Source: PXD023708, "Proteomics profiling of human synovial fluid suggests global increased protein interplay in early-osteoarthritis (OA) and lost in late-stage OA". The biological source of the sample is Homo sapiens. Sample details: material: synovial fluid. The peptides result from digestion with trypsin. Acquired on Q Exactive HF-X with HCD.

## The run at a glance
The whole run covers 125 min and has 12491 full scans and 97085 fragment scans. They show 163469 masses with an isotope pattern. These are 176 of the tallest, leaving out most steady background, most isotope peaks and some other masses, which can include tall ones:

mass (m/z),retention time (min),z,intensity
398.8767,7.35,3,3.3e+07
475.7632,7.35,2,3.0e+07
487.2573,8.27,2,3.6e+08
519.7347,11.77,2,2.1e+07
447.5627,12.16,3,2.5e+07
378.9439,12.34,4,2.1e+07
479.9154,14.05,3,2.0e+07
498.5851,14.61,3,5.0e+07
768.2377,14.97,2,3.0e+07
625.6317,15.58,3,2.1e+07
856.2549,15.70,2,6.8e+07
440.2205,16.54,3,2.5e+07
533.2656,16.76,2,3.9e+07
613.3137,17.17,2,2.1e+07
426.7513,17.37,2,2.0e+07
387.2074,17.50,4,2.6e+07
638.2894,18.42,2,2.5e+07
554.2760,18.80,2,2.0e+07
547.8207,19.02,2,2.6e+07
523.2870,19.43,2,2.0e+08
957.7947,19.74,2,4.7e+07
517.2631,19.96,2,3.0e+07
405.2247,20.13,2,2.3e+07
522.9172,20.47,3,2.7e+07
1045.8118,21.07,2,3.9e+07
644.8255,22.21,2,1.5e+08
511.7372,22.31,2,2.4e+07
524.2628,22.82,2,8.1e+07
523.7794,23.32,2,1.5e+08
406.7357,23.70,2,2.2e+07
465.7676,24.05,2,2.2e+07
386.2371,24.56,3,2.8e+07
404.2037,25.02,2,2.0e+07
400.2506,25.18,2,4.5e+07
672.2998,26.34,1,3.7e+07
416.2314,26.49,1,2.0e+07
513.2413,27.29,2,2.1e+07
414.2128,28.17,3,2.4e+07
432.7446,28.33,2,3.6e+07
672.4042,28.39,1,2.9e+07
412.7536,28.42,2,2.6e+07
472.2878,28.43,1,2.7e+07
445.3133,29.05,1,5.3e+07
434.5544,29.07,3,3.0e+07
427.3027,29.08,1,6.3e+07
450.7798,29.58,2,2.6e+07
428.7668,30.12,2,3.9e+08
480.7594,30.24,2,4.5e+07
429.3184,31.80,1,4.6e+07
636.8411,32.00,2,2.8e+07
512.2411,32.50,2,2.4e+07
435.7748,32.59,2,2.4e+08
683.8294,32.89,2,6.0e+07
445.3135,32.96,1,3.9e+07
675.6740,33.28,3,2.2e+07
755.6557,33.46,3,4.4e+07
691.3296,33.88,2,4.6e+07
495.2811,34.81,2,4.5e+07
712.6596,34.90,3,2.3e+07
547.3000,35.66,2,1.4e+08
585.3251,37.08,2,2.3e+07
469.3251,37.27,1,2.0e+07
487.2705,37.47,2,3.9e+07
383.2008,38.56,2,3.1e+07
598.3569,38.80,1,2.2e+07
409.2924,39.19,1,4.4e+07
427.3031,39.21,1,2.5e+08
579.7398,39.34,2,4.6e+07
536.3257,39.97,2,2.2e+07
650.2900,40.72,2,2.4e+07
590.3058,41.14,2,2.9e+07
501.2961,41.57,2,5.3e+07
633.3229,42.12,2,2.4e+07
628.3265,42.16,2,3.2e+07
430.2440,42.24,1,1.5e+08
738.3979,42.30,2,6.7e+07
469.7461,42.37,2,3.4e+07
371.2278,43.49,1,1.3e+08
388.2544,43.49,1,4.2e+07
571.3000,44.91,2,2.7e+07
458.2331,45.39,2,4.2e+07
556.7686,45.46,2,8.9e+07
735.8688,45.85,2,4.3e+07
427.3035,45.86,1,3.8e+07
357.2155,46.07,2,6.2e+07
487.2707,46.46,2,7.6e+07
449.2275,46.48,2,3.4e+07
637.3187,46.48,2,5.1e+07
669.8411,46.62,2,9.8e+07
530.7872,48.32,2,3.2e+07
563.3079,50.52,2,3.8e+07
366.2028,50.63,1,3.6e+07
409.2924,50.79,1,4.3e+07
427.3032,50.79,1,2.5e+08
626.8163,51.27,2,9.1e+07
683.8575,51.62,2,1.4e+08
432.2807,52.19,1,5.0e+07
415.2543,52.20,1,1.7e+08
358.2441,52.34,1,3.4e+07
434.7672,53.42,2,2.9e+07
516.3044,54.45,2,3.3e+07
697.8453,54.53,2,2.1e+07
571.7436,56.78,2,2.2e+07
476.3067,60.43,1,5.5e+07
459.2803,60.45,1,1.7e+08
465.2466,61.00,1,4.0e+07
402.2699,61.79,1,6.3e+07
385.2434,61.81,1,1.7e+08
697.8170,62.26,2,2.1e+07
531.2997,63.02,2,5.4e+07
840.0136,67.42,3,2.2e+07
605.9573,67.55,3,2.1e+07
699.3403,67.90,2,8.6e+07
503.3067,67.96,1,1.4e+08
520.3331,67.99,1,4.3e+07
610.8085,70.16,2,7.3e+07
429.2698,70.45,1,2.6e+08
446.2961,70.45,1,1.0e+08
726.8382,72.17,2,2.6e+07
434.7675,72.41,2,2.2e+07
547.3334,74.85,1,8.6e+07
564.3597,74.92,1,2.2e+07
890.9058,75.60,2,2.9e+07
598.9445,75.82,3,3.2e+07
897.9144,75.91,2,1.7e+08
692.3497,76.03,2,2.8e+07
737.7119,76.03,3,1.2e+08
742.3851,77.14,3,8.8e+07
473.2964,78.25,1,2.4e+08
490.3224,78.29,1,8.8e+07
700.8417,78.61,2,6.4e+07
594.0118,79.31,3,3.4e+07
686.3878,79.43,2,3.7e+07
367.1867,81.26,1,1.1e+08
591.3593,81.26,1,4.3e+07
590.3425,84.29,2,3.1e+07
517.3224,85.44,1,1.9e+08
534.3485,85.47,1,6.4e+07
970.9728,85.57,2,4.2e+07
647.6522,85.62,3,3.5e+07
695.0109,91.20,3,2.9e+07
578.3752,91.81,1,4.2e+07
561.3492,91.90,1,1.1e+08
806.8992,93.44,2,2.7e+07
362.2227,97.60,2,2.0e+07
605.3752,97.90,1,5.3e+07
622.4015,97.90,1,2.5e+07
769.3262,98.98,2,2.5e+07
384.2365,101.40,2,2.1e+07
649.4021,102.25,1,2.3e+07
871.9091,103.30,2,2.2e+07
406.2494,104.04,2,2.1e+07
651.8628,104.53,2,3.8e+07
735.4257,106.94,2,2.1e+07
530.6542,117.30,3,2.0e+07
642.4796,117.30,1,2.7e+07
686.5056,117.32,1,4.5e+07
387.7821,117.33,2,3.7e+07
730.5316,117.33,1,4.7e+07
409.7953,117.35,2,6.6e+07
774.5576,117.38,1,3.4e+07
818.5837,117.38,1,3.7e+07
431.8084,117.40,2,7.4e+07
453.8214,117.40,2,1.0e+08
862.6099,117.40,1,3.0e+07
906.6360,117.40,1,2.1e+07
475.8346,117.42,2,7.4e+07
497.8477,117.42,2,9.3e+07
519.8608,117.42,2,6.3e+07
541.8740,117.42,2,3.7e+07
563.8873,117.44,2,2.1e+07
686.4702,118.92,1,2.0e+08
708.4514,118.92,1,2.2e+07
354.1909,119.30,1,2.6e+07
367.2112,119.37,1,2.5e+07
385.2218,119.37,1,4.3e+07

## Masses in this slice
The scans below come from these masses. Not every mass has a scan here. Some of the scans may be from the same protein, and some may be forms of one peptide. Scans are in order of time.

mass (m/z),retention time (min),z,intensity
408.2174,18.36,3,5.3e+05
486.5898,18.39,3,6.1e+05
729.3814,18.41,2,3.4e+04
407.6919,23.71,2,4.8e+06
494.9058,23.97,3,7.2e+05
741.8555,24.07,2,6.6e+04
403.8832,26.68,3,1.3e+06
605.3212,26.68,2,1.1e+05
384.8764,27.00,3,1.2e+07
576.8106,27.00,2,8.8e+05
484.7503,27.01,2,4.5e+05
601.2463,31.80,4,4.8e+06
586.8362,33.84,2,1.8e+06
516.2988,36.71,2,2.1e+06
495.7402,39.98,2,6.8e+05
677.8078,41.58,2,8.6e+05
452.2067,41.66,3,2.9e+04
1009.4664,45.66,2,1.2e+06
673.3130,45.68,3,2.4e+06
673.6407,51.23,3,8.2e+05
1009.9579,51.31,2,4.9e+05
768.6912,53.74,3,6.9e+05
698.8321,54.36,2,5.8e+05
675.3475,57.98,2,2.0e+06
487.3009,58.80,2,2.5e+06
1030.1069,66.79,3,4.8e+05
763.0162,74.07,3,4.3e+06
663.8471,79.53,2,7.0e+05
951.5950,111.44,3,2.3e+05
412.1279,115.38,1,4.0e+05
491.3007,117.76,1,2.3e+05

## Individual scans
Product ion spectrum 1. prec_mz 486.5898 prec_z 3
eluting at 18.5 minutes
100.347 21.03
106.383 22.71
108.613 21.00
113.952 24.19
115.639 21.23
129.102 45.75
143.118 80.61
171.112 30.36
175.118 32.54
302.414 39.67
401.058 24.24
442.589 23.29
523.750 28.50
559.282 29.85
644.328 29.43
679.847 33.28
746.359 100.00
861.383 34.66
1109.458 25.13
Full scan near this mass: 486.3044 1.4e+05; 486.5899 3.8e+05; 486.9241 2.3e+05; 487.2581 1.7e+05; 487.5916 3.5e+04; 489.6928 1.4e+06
Ions assigned:
175.12  y1 +R
746.36  y6
861.38  y7 +D
523.75  y9++ +GK
559.28  y10++ +A
644.33  y12++ +GL
679.85  y13++ +A
171.11  b2 +VA
143.12  a2
What it could be:
  VAGLAGKDPVQC[Carbamidomethyl]SR (99%)
Source protein: Parkinson disease protein 7 (PARK7, Q99497)

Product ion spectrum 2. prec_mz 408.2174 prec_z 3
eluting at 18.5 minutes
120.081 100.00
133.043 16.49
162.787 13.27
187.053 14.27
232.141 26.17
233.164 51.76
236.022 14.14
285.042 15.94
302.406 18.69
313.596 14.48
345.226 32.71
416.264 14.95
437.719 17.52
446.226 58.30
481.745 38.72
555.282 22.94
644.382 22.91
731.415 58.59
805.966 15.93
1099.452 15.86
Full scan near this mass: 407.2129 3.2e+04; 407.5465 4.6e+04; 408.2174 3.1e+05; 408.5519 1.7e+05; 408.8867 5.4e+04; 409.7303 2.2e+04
Ions assigned:
232.14  y2 +GR
345.23  y3 +I
644.38  y5 +NK[Carbamidomethyl]
731.42  y6 +S
446.23  y7++ +C[Carbamidomethyl]
481.75  y8++ +A
555.28  y9++ +F
233.16  a2
120.08  Imm-F
133.04  Imm-C(cam)
What it could be:
  LFAC[Carbamidomethyl]SNK[Carbamidomethyl]IGR (75%)
  something unlisted (25%)
Source protein: Gelsolin (GSN, P06396), if the peptide is right

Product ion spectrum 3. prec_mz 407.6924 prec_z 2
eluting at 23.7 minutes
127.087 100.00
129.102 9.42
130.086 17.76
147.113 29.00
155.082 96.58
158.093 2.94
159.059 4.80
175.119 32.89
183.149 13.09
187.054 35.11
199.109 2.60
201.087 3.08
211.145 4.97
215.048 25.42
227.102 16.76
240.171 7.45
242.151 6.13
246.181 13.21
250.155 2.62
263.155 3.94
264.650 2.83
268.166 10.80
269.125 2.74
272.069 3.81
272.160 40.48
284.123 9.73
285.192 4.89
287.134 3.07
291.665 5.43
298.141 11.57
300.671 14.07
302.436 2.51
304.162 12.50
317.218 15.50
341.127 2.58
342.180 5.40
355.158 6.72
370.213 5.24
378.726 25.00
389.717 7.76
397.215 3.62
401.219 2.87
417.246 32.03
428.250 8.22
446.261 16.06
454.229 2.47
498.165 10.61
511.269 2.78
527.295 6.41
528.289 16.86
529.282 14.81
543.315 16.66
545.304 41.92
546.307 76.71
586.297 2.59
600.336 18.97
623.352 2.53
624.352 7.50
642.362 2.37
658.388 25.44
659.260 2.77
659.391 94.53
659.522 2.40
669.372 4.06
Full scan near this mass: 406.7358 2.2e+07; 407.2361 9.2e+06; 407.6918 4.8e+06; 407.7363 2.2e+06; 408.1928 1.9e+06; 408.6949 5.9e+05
Ions assigned:
147.11  y1 +K
246.18  y2 +V
317.22  y3 +A
446.26  y4 +E
543.32  y5 +P
272.16  y5++
600.34  y6 +G
300.67  y6++
215.05  b2 +C[Pyro-carbamidomethyl]A
272.07  b3 +G
498.17  b5 +PE
129.10  y1-H2O
130.09  y1-NH3
428.25  y4-H2O
263.16  y5-H2O++
291.67  y6-H2O++
187.05  a2
284.12  internal-GPE
298.14  internal-PEA
355.16  internal-AGPE
What it could be:
  C[Pyro-carbamidomethyl]AGPEAVK (75%)
  something unlisted (25%)
Source protein: Leucine-rich alpha-2-glycoprotein (LRG1, P02750), if the peptide is right

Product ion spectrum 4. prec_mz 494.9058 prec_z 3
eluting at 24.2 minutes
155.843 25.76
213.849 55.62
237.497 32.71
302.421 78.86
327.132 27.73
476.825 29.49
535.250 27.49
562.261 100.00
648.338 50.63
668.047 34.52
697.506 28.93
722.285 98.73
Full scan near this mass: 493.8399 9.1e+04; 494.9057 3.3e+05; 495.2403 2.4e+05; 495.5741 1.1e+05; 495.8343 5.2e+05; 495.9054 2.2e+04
Ions assigned:
562.26  y5
722.29  y6 +C[Carbamidomethyl]
535.25  b4
648.34  b5 +L
What it could be:
  KNYELLC[Carbamidomethyl]GDNTR (90%)
Source protein: Serotransferrin (TF, Q29443, Bos taurus), a common contaminant

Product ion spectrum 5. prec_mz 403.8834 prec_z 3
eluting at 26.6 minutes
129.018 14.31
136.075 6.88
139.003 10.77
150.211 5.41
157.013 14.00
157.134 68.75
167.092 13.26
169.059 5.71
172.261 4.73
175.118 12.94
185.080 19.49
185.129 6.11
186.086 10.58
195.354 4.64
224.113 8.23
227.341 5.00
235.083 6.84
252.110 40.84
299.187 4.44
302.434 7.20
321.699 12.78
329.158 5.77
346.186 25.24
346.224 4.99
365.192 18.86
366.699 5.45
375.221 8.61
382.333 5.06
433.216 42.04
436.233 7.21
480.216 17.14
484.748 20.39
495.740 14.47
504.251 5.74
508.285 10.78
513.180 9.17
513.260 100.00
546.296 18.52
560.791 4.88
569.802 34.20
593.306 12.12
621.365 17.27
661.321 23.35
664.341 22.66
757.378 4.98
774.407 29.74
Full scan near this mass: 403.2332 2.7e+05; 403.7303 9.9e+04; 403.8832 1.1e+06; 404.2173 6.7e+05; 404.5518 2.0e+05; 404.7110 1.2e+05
Ions assigned:
175.12  y1 +R
346.19  y3 +GN
433.22  y4 +S
546.30  y5 +L
661.32  y6 +D
774.41  y7 +L
484.75  y8++ +H[Carbamidomethyl]
513.26  y9++ +G
569.80  y10++ +L
185.13  b2 +AL
436.23  b4 +GH[Carbamidomethyl]
664.34  b6 +LD
329.16  y3-NH3
757.38  y7-NH3
504.25  y9-H2O++
560.79  y10-H2O++
157.13  a2
224.11  internal-GH[Carbamidomethyl]-CO
252.11  internal-GH[Carbamidomethyl]
365.19  internal-LGH[Carbamidomethyl]
480.22  internal-GH[Carbamidomethyl]LD
What it could be:
  ALGH[Carbamidomethyl]LDLSGNR (90%)
Source protein: Leucine-rich alpha-2-glycoprotein (LRG1, P02750)

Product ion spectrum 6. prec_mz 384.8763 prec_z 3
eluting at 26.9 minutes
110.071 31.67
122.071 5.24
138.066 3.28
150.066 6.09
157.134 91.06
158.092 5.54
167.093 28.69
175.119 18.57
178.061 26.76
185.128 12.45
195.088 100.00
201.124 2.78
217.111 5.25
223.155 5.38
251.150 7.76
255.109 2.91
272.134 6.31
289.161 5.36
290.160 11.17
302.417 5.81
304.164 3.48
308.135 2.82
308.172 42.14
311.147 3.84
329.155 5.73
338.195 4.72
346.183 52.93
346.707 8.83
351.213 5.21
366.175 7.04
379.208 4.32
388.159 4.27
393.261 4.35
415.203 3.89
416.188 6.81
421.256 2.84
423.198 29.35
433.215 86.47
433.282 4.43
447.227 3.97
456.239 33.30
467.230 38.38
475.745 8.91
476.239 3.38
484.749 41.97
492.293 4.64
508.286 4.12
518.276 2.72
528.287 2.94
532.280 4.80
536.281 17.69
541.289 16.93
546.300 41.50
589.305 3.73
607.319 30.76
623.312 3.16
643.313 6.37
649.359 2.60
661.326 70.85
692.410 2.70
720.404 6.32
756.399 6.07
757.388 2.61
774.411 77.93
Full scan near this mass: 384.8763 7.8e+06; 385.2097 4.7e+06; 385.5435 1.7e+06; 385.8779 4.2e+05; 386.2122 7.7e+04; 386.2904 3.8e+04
Against scan 5, the neutral mass is about 57.02 Da lighter. Recurring here: that scan's b2, y1, y3, y4, y5, y6 and y7. Shifted by that mass, divided by the ion's charge: that scan's b4 to 379.21, b6 to 607.32, y8++ to 456.24, y9++ to 484.75, y10++ to 541.29.
Ions assigned:
175.12  y1 +R
289.16  y2 +N
346.18  y3 +G
433.22  y4 +S
217.11  y4++
546.30  y5 +L
661.33  y6 +D
774.41  y7 +L
456.24  y8++ +H
484.75  y9++ +G
541.29  y10++ +L
185.13  b2 +AL
379.21  b4 +GH
492.29  b5 +L
607.32  b6 +D
304.16  b6++
720.40  b7 +L
158.09  y1-NH3
272.13  y2-NH3
329.16  y3-NH3
415.20  y4-H2O
416.19  y4-NH3
528.29  y5-H2O
643.31  y6-H2O
756.40  y7-H2O
757.39  y7-NH3
475.75  y9-H2O++
476.24  y9-NH3++
532.28  y10-H2O++
589.31  b6-H2O
157.13  a2
351.21  a4
692.41  a7
167.09  internal-GH-CO
195.09  internal-GH
201.12  internal-LS
223.16  internal-HL-CO
251.15  internal-HL
308.17  internal-LGH
366.18  internal-HLD
421.26  internal-LGHL
423.20  internal-GHLD
110.07  Imm-H
What it could be:
  ALGHLDLSGNR (99%)
Source protein: Leucine-rich alpha-2-glycoprotein (LRG1, P02750)

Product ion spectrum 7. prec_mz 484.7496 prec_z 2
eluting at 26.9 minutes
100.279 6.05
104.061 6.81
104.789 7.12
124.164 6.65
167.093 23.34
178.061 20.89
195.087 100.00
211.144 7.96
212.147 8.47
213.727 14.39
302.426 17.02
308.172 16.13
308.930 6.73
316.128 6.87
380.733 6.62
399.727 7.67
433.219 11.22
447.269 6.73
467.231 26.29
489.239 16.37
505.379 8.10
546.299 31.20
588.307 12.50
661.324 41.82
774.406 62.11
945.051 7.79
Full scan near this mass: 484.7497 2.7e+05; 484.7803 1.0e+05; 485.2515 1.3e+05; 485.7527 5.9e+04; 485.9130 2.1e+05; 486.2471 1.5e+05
Compared with scan 6, this peptide measures about 184.12 Da lighter. The two peak together, so the shorter may have broken off the longer in the ion source. Recurring here: scan 6's y4, y5, y6 and y7. Shifted by that mass: scan 6's b4 to 195.09 (b2 here), b5 to 308.17 (b3 here).
Ions assigned:
433.22  y4
546.30  y5 +L
661.32  y6 +D
774.41  y7 +L
195.09  b2 +GH
308.17  b3 +L
167.09  a2
What it could be:
  GHLDLSGNR (99%)
Source protein: Leucine-rich alpha-2-glycoprotein (LRG1, P02750)

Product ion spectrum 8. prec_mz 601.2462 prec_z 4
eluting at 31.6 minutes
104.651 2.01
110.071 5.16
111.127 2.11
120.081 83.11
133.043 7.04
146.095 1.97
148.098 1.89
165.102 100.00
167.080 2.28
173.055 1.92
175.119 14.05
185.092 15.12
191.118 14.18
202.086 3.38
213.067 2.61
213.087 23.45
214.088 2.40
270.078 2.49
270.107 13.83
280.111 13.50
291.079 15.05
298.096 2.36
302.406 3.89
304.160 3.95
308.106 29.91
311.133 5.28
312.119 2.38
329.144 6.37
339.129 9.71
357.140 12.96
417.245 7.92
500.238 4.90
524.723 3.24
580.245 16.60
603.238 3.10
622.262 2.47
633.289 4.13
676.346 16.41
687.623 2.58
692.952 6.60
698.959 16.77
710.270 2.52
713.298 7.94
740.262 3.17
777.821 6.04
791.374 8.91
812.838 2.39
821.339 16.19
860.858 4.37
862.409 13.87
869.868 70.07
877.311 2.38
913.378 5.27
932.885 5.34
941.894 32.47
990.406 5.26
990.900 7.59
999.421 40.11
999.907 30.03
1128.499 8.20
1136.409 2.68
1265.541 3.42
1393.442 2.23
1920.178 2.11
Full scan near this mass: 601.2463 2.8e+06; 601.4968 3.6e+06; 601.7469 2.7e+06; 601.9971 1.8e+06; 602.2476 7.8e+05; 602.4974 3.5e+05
Ions assigned:
175.12  y1 +R
304.16  y2 +E
417.25  y3 +L
676.35  y5 +C[Carbamidomethyl]V
791.37  y6 +D
862.41  y7 +A
500.24  y8++ +H
1128.50  y9 +E
633.29  y10++ +H
713.30  y11++ +C[Carbamidomethyl]
777.82  y12++ +E
821.34  y13++ +S
869.87  y14++ +P
580.25  y14+++
913.38  y15++ +S
941.89  y16++ +G
698.96  y18+++ +PD
308.11  b2 +FC[Carbamidomethyl]
860.86  y14-H2O++
932.89  y16-H2O++
990.41  y17-H2O++
990.90  y17-NH3++
280.11  a2
167.08  internal-SP-H2O
173.06  internal-DG
185.09  internal-SP
213.09  internal-PD
270.11  internal-PDG
298.10  internal-C[Carbamidomethyl]H
329.14  internal-GSPS
357.14  internal-PDGS
740.26  internal-PSEC[Carbamidomethyl]HE
110.07  Imm-H
120.08  Imm-F
133.04  Imm-C(cam)
214.09  internal-PD isotope
What it could be:
  FC[Carbamidomethyl]PDGSPSEC[Carbamidomethyl]HEHADC[Carbamidomethyl]VLER (99%)
Source protein: Cartilage oligomeric matrix protein (COMP, P49747)

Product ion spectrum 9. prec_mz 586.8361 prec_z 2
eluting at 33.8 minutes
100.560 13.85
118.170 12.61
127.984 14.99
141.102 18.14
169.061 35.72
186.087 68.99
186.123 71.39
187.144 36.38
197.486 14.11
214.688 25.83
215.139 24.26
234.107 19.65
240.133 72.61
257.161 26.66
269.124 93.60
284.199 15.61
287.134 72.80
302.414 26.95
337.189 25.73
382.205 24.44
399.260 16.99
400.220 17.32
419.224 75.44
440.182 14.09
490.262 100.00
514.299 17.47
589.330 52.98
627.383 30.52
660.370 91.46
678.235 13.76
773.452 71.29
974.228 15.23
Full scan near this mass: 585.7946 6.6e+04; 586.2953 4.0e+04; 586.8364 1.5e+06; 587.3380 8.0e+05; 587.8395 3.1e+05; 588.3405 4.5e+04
Ions assigned:
234.11  y2 +SQ
419.22  y3 +K[Carbamidomethyl]
490.26  y4 +A
589.33  y5 +V
660.37  y6 +A
773.45  y7 +L
186.09  b2 +GQ
287.13  b3 +T
400.22  b4 +L
169.06  b2-NH3
269.12  b3-H2O
382.21  b4-H2O
187.14  internal-TL-CO
215.14  internal-TL
257.16  internal-AK[Carbamidomethyl]
284.20  internal-LAV
399.26  internal-TLLA
What it could be:
  GQTLLAVAK[Carbamidomethyl]SQ (90%)
Source protein: Leucine-rich alpha-2-glycoprotein (LRG1, P02750)

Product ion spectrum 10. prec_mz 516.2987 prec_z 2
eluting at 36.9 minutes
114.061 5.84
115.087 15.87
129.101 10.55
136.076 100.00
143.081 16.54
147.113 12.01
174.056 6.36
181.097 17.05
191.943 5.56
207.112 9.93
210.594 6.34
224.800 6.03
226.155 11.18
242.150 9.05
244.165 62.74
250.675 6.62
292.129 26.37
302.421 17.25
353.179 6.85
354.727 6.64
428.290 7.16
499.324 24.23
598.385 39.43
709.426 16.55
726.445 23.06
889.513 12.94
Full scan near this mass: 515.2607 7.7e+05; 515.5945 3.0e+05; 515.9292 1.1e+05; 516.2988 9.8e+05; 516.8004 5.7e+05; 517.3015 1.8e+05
Ions assigned:
147.11  y1 +K
244.17  y2 +P
428.29  y4 +AL
499.32  y5 +A
598.39  y6 +V
726.45  y7 +Q
889.51  y8 +Y
143.08  b2 +AA
129.10  y1-H2O
226.16  y2-H2O
709.43  y7-NH3
115.09  a2
242.15  internal-VAA
292.13  internal-YQ
136.08  Imm-Y
What it could be:
  AAYQVAALPK (99%)
Source protein: 2-iminobutanoate/2-iminopropanoate deaminase (RIDA, P52758)

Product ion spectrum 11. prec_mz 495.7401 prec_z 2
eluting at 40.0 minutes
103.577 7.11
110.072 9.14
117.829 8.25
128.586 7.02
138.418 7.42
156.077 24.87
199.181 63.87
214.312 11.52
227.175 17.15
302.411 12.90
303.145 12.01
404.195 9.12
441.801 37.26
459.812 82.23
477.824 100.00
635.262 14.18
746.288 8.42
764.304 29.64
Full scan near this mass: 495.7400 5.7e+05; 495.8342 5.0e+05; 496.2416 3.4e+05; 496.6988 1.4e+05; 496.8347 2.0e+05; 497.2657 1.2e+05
Ions assigned:
156.08  y1 +H
303.15  y2 +F
404.20  y3 +T
635.26  y5 +AC[Carbamidomethyl]
764.30  y6 +E
227.18  b2 +LL
746.29  y6-H2O
199.18  a2
110.07  Imm-H
What it could be:
  LLEAC[Carbamidomethyl]TFH (99%)
Source protein: Serotransferrin (TF, Q29443, Bos taurus), a common contaminant

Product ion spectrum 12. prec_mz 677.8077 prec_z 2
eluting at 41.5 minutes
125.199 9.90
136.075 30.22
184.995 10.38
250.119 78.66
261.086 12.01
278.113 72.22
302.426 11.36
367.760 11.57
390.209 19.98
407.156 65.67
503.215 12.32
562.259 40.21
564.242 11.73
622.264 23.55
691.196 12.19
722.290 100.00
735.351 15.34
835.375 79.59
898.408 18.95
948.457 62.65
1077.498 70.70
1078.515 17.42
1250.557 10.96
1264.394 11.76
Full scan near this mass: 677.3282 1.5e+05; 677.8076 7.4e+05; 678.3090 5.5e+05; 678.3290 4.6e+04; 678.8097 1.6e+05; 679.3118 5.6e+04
Relative to scan 4, the neutral mass is about 128.09 Da lighter. The peaks in common include scan 4's y5 and y6. Shifted by that mass: that scan's b4 to 407.16 (b3 here).
Ions assigned:
390.21  y3 +NTR
562.26  y5 +GD
722.29  y6 +C[Carbamidomethyl]
835.38  y7 +L
948.46  y8 +L
1077.50  y9 +E
278.11  b2 +NY
407.16  b3 +E
261.09  b2-NH3
503.22  b4-NH3
250.12  a2
136.08  Imm-Y
What it could be:
  NYELLC[Carbamidomethyl]GDNTR (99%)
Source protein: Serotransferrin (TF, Q29443, Bos taurus), a common contaminant

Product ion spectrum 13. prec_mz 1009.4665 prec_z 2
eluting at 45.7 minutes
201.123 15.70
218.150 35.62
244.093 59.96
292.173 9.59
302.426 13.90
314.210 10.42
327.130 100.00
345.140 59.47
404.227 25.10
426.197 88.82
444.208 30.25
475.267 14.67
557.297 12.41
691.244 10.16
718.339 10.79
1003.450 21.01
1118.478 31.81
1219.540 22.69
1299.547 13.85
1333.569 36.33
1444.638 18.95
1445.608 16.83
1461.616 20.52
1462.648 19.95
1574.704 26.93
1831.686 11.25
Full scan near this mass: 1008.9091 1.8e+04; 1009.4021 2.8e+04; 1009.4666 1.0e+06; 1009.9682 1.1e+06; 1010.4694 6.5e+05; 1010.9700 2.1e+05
Ions assigned:
218.15  y2 +AK
404.23  y3 +W
475.27  y4 +A
718.34  y6 +NE
1003.45  y9 +GNN
1118.48  y10 +D
1219.54  y11 +T
1333.57  y12 +N
1461.62  y13 +Q
1574.70  y14 +I
244.09  b2 +DQ
345.14  b3 +T
444.21  b4 +V
557.30  b5 +I
201.12  y2-NH3
327.13  b3-H2O
426.20  b4-H2O
What it could be:
  DQTVIQNTDGNNNEAWAK (99%)
Source protein: Serotransferrin (TF, Q29443, Bos taurus), a common contaminant

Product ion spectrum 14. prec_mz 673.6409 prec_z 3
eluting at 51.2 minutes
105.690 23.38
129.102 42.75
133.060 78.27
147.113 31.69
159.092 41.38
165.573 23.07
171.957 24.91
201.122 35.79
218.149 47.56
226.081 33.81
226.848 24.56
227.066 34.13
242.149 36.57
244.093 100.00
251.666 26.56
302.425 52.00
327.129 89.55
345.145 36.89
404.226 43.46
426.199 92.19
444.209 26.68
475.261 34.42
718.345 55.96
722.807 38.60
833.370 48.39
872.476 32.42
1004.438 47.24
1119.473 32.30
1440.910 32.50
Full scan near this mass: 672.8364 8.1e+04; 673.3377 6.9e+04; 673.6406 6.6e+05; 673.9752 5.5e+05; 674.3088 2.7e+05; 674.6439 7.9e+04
Compared with scan 13, the neutral mass is about 0.98 Da heavier. The peaks in common include that scan's b2, b3, b4, y2, y3, y4 and y6. Moved by the same mass: that scan's y9 to 1004.44, y10 to 1119.47.
Ions assigned:
147.11  y1 +K
218.15  y2 +A
404.23  y3 +W
475.26  y4 +A
718.35  y6 +NE
833.37  y7 +N[Deamidated]
1004.44  y9 +GN
1119.47  y10 +D
244.09  b2 +DQ
345.15  b3 +T
444.21  b4 +V
129.10  y1-H2O
201.12  y2-NH3
722.81  y13-H2O++
226.08  b2-H2O
227.07  b2-NH3
327.13  b3-H2O
426.20  b4-H2O
242.15  internal-IQ
159.09  Imm-W
What it could be:
  DQTVIQNTDGNN[Deamidated]NEAWAK (85%)
  DQTVIQNTDGN[Deamidated]NNEAWAK (10%)
  DQTVIQNTDGNNN[Deamidated]EAWAK (5%)
Source protein: Serotransferrin (TF, Q29443, Bos taurus), a common contaminant

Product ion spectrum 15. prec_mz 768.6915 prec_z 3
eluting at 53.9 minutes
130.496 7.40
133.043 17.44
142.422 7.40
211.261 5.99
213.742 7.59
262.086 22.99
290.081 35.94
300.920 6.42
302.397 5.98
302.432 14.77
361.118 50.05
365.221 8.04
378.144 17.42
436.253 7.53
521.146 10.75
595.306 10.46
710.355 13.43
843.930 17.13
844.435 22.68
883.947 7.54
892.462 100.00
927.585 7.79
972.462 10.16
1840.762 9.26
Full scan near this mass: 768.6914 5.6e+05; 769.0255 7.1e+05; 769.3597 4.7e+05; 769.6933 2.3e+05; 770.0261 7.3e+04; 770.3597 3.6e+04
Ions assigned:
365.22  y3 +FAK
436.25  y4 +A
843.93  y17++
892.46  y18++ +P
972.46  y19++ +C[Carbamidomethyl]
290.08  b2 +C[Carbamidomethyl]E
361.12  b3 +A
521.15  b4 +C[Carbamidomethyl]
883.95  y18-NH3++
133.04  a1
262.09  a2
844.44  y17++ isotope
What it could be:
  C[Carbamidomethyl]EAC[Carbamidomethyl]PPGYSGPTHQGVGLAFAK (90%)
Source protein: Cartilage oligomeric matrix protein (COMP, P49747)

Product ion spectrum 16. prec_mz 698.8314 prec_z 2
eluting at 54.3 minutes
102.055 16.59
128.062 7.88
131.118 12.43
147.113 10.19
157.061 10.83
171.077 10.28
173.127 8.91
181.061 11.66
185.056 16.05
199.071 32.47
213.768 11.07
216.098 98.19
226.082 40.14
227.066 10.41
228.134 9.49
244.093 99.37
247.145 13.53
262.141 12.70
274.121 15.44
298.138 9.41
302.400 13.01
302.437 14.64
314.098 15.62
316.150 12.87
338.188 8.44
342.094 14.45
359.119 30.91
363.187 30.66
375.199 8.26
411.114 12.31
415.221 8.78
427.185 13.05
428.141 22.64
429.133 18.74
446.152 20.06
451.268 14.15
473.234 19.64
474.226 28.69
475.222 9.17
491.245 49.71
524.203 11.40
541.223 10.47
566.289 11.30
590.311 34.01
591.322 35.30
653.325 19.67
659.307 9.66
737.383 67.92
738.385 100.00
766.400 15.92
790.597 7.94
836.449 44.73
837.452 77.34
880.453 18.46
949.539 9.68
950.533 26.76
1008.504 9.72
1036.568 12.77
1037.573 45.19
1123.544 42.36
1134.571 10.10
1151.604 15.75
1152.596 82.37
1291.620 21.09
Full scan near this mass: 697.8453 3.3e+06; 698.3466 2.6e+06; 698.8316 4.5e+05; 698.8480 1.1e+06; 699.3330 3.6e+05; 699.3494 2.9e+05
Ions assigned:
338.19  y2 +YR
451.27  y3 +L
566.29  y4 +D
653.33  y5 +S
766.40  y6 +L
880.45  y7 +N
1008.50  y8 +Q
1123.54  y9 +D
274.12  b2 +IC[Carbamidomethyl]
375.20  y6-NH3++
What it could be:
  IC[Carbamidomethyl]DQNLSDLYR (90%)
Source protein: Leucine-rich alpha-2-glycoprotein (LRG1, P02750)

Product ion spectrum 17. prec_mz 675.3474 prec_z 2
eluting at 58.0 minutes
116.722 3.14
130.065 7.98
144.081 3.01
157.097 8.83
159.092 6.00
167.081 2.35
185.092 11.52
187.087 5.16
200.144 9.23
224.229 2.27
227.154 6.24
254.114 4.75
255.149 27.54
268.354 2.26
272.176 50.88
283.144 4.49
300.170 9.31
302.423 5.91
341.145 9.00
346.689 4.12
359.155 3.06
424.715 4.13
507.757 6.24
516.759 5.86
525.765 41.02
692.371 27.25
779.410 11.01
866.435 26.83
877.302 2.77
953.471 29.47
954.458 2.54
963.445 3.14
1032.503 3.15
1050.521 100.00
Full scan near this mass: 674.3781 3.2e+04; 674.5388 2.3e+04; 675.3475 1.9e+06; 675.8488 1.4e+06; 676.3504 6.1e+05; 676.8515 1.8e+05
Ions assigned:
692.37  y6
346.69  y6++
779.41  y7 +S
866.44  y8 +S
953.47  y9 +S
1050.52  y10 +P
525.77  y10++
300.17  b2 +WL
424.72  y8-H2O++
1032.50  y10-H2O
516.76  y10-H2O++
272.18  a2
157.10  internal-PS-CO
167.08  internal-PS-H2O
185.09  internal-PS
359.16  internal-PSSS
159.09  Imm-W
What it could be:
  WLPSSSPVTGYR (90%)
Source protein: Fibronectin (FN1, P02751)

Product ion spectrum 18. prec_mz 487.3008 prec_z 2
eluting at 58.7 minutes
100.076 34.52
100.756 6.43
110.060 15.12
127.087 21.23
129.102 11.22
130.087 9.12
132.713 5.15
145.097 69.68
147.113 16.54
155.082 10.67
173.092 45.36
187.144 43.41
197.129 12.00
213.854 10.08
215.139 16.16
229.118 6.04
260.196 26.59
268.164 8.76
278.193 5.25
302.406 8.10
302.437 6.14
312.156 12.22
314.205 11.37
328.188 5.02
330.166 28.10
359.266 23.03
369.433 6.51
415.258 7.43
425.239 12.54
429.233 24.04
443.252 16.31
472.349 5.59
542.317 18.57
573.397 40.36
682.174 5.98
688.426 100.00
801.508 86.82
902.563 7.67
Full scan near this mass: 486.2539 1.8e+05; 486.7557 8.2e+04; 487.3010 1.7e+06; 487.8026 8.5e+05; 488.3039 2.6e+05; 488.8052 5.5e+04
Ions assigned:
147.11  y1 +K
260.20  y2 +L
359.27  y3 +V
472.35  y4 +L
573.40  y5 +T
688.43  y6 +D
801.51  y7 +L
902.56  y8 +T
173.09  b2 +AT
129.10  y1-H2O
130.09  y1-NH3
155.08  b2-H2O
268.16  b3-H2O
145.10  a2
187.14  internal-TL-CO
197.13  internal-TL-H2O
215.14  internal-TL
229.12  internal-LD
312.16  internal-TLD-H2O
314.21  internal-TLV
330.17  internal-TLD
429.23  internal-DTLV
443.25  internal-LDTL
What it could be:
  ATLDTLVLK (99%)
Source protein: Leucine-rich alpha-2-glycoprotein (LRG1, P02750)

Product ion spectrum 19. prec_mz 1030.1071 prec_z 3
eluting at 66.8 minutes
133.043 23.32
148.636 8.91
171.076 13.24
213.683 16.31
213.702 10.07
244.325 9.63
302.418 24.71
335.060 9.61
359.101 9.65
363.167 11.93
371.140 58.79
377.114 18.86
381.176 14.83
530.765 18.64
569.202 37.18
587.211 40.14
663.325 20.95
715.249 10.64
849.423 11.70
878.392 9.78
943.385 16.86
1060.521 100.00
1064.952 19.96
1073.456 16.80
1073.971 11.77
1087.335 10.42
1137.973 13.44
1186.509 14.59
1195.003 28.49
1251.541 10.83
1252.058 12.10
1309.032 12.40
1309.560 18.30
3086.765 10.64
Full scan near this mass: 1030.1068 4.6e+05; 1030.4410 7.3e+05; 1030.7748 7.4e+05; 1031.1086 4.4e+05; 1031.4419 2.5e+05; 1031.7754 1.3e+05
Ions assigned:
663.33  y5
849.42  y7 +SV
1060.52  y9 +PN
530.77  y9++
878.39  y15++
1073.46  y18++ +C[Carbamidomethyl]ET
1137.97  y19++ +E
1195.00  y20++ +N
1251.54  y21++ +I
371.14  b3 +[Gln->pyro-Glu]-QVC[Carbamidomethyl]
587.21  b5 +TD
943.39  b8 +INE
1064.95  y18-NH3++
1186.51  y20-NH3++
569.20  b5-H2O
359.10  internal-C[Carbamidomethyl]TD-H2O
377.11  internal-C[Carbamidomethyl]TD
133.04  Imm-C(cam)
What it could be:
  [Gln->pyro-Glu]-QVC[Carbamidomethyl]TDINEC[Carbamidomethyl]ETGQHNC[Carbamidomethyl]VPNSVC[Carbamidomethyl]INTR (90%)
Source protein: Cartilage oligomeric matrix protein (COMP, P49747)

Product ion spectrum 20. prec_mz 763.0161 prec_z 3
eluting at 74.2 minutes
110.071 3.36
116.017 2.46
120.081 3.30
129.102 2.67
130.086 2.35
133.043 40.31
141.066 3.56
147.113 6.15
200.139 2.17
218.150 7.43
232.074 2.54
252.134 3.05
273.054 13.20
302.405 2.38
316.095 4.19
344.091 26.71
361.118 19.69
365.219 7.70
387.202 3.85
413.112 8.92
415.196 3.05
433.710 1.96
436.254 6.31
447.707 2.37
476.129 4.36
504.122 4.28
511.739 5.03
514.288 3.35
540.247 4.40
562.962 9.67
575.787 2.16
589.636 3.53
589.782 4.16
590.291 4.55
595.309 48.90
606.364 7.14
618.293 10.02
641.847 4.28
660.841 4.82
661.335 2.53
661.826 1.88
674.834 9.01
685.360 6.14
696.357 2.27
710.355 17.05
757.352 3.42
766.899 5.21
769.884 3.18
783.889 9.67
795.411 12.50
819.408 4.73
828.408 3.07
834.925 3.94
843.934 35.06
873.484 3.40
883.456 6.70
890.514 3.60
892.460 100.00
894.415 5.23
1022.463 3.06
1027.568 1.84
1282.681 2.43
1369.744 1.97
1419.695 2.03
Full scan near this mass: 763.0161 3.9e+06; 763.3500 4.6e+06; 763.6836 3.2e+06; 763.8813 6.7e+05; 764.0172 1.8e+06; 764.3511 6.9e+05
Relative to scan 15, this peptide measures about 17.03 Da lighter. Shared peaks include that scan's y3, y4, y17++ and y18++. Moved by the same mass: that scan's b2 to 273.05, b3 to 344.09, b4 to 504.12.
Ions assigned:
147.11  y1 +K
218.15  y2 +A
365.22  y3 +F
436.25  y4 +A
606.36  y6 +GL
890.51  y9 +QGV
1027.57  y10 +H
514.29  y10++
1282.68  y13 +GPT
641.85  y13++
1369.74  y14 +S
685.36  y14++
766.90  y15++ +Y
795.41  y16++ +G
843.93  y17++ +P
892.46  y18++ +P
273.05  b2 +C[Pyro-carbamidomethyl]E
344.09  b3 +A
504.12  b4 +C[Carbamidomethyl]
129.10  y1-H2O
130.09  y1-NH3
200.14  y2-H2O
873.48  y9-NH3
834.93  y17-H2O++
883.46  y18-H2O++
116.02  a1
316.10  a3
476.13  a4
232.07  internal-AC[Carbamidomethyl]
252.13  internal-PPG
361.12  internal-EAC[Carbamidomethyl]
415.20  internal-PPGY
110.07  Imm-H
120.08  Imm-F
133.04  Imm-C(cam)
What it could be:
  C[Pyro-carbamidomethyl]EAC[Carbamidomethyl]PPGYSGPTHQGVGLAFAK (75%)
  something unlisted (25%)
Source protein: Cartilage oligomeric matrix protein (COMP, P49747), if the peptide is right

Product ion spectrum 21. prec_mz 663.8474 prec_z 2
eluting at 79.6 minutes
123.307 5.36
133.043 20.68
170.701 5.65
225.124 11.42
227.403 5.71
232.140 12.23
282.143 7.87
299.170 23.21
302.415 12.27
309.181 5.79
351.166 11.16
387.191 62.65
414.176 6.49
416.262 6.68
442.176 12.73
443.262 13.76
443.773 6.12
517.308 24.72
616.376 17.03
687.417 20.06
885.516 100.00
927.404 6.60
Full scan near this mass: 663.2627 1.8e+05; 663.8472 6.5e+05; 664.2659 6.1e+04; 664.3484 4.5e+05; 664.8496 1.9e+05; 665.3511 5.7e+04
Ions assigned:
232.14  y2 +GR
416.26  y4 +AI
517.31  y5 +T
616.38  y6 +V
687.42  y7 +A
885.52  y9 +PT
443.26  y9++
225.12  b2 +[Gln->pyro-Glu]-QL
282.14  b3 +G
442.18  b4 +C[Carbamidomethyl]
133.04  Imm-C(cam)
What it could be:
  [Gln->pyro-Glu]-QLGC[Carbamidomethyl]PTAVTAIGR (99%)
Source protein: Scavenger receptor cysteine-rich type 1 protein M130 (CD163, Q86VB7)

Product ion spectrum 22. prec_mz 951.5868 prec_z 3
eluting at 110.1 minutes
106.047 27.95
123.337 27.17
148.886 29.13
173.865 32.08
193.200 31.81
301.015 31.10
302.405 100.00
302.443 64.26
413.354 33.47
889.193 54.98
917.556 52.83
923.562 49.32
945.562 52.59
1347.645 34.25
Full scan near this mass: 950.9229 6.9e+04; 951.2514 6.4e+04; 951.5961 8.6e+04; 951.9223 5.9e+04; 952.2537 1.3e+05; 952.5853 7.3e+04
Ions assigned: no ion series assigned
What it could be: unknown

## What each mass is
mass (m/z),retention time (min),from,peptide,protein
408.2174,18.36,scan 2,LFAC[Carbamidomethyl]SNK[Carbamidomethyl]IGR (uncertain),"GSN, if the peptide is right"
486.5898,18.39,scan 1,VAGLAGKDPVQC[Carbamidomethyl]SR,PARK7
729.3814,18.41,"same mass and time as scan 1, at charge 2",VAGLAGKDPVQC[Carbamidomethyl]SR,PARK7
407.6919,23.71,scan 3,C[Pyro-carbamidomethyl]AGPEAVK (uncertain),"LRG1, if the peptide is right"
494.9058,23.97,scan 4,KNYELLC[Carbamidomethyl]GDNTR,"TF of Bos taurus, a contaminant"
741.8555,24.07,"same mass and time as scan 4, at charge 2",KNYELLC[Carbamidomethyl]GDNTR,"TF of Bos taurus, a contaminant"
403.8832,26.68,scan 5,ALGH[Carbamidomethyl]LDLSGNR,LRG1
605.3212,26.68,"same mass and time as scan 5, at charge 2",ALGH[Carbamidomethyl]LDLSGNR,LRG1
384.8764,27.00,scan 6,ALGHLDLSGNR,LRG1
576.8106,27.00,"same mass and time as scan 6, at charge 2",ALGHLDLSGNR,LRG1
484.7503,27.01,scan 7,GHLDLSGNR,LRG1
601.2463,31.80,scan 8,FC[Carbamidomethyl]PDGSPSEC[Carbamidomethyl]HEHADC[Carbamidomethyl]VLER,COMP
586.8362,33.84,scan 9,GQTLLAVAK[Carbamidomethyl]SQ,LRG1
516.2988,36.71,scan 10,AAYQVAALPK,RIDA
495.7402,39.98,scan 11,LLEAC[Carbamidomethyl]TFH,"TF of Bos taurus, a contaminant"
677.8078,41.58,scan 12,NYELLC[Carbamidomethyl]GDNTR,"TF of Bos taurus, a contaminant"
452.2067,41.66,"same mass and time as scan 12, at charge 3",NYELLC[Carbamidomethyl]GDNTR,"TF of Bos taurus, a contaminant"
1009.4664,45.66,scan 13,DQTVIQNTDGNNNEAWAK,"TF of Bos taurus, a contaminant"
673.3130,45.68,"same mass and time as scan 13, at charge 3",DQTVIQNTDGNNNEAWAK,"TF of Bos taurus, a contaminant"
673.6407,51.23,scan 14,DQTVIQNTDGNN[Deamidated]NEAWAK (site uncertain),"TF of Bos taurus, a contaminant"
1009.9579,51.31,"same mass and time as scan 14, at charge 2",DQTVIQNTDGNN[Deamidated]NEAWAK (site uncertain),"TF of Bos taurus, a contaminant"
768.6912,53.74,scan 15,C[Carbamidomethyl]EAC[Carbamidomethyl]PPGYSGPTHQGVGLAFAK,COMP
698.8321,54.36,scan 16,IC[Carbamidomethyl]DQNLSDLYR,LRG1
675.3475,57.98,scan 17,WLPSSSPVTGYR,FN1
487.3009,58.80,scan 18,ATLDTLVLK,LRG1
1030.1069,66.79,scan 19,[Gln->pyro-Glu]-QVC[Carbamidomethyl]TDINEC[Carbamidomethyl]ETGQHNC[Carbamidomethyl]VPNSVC[Carbamidomethyl]INTR,COMP
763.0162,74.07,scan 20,C[Pyro-carbamidomethyl]EAC[Carbamidomethyl]PPGYSGPTHQGVGLAFAK (uncertain),"COMP, if the peptide is right"
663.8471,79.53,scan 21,[Gln->pyro-Glu]-QLGC[Carbamidomethyl]PTAVTAIGR,CD163
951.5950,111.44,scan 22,unknown,-
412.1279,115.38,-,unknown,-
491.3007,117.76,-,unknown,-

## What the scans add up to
- Scans 4, 11, 12, 13 and 14: 4 peptides of Serotransferrin (TF, Q29443, Bos taurus), a common contaminant. These scans cover residues 244-255, 561-578 and 695-702 of its 704 residues.
- Scans 5, 6, 7, 9, 16 and 18: 5 peptides of Leucine-rich alpha-2-glycoprotein (LRG1, P02750). These scans cover residues 140-148, 165-175, 302-312 and 337-347 of its 347 residues. Scan 3 may belong here too.
- Scans 8, 15 and 19: 3 peptides of Cartilage oligomeric matrix protein (COMP, P49747). These scans cover residues 151-172, 176-201 and 228-247 of its 757 residues. Scan 20 may belong here too.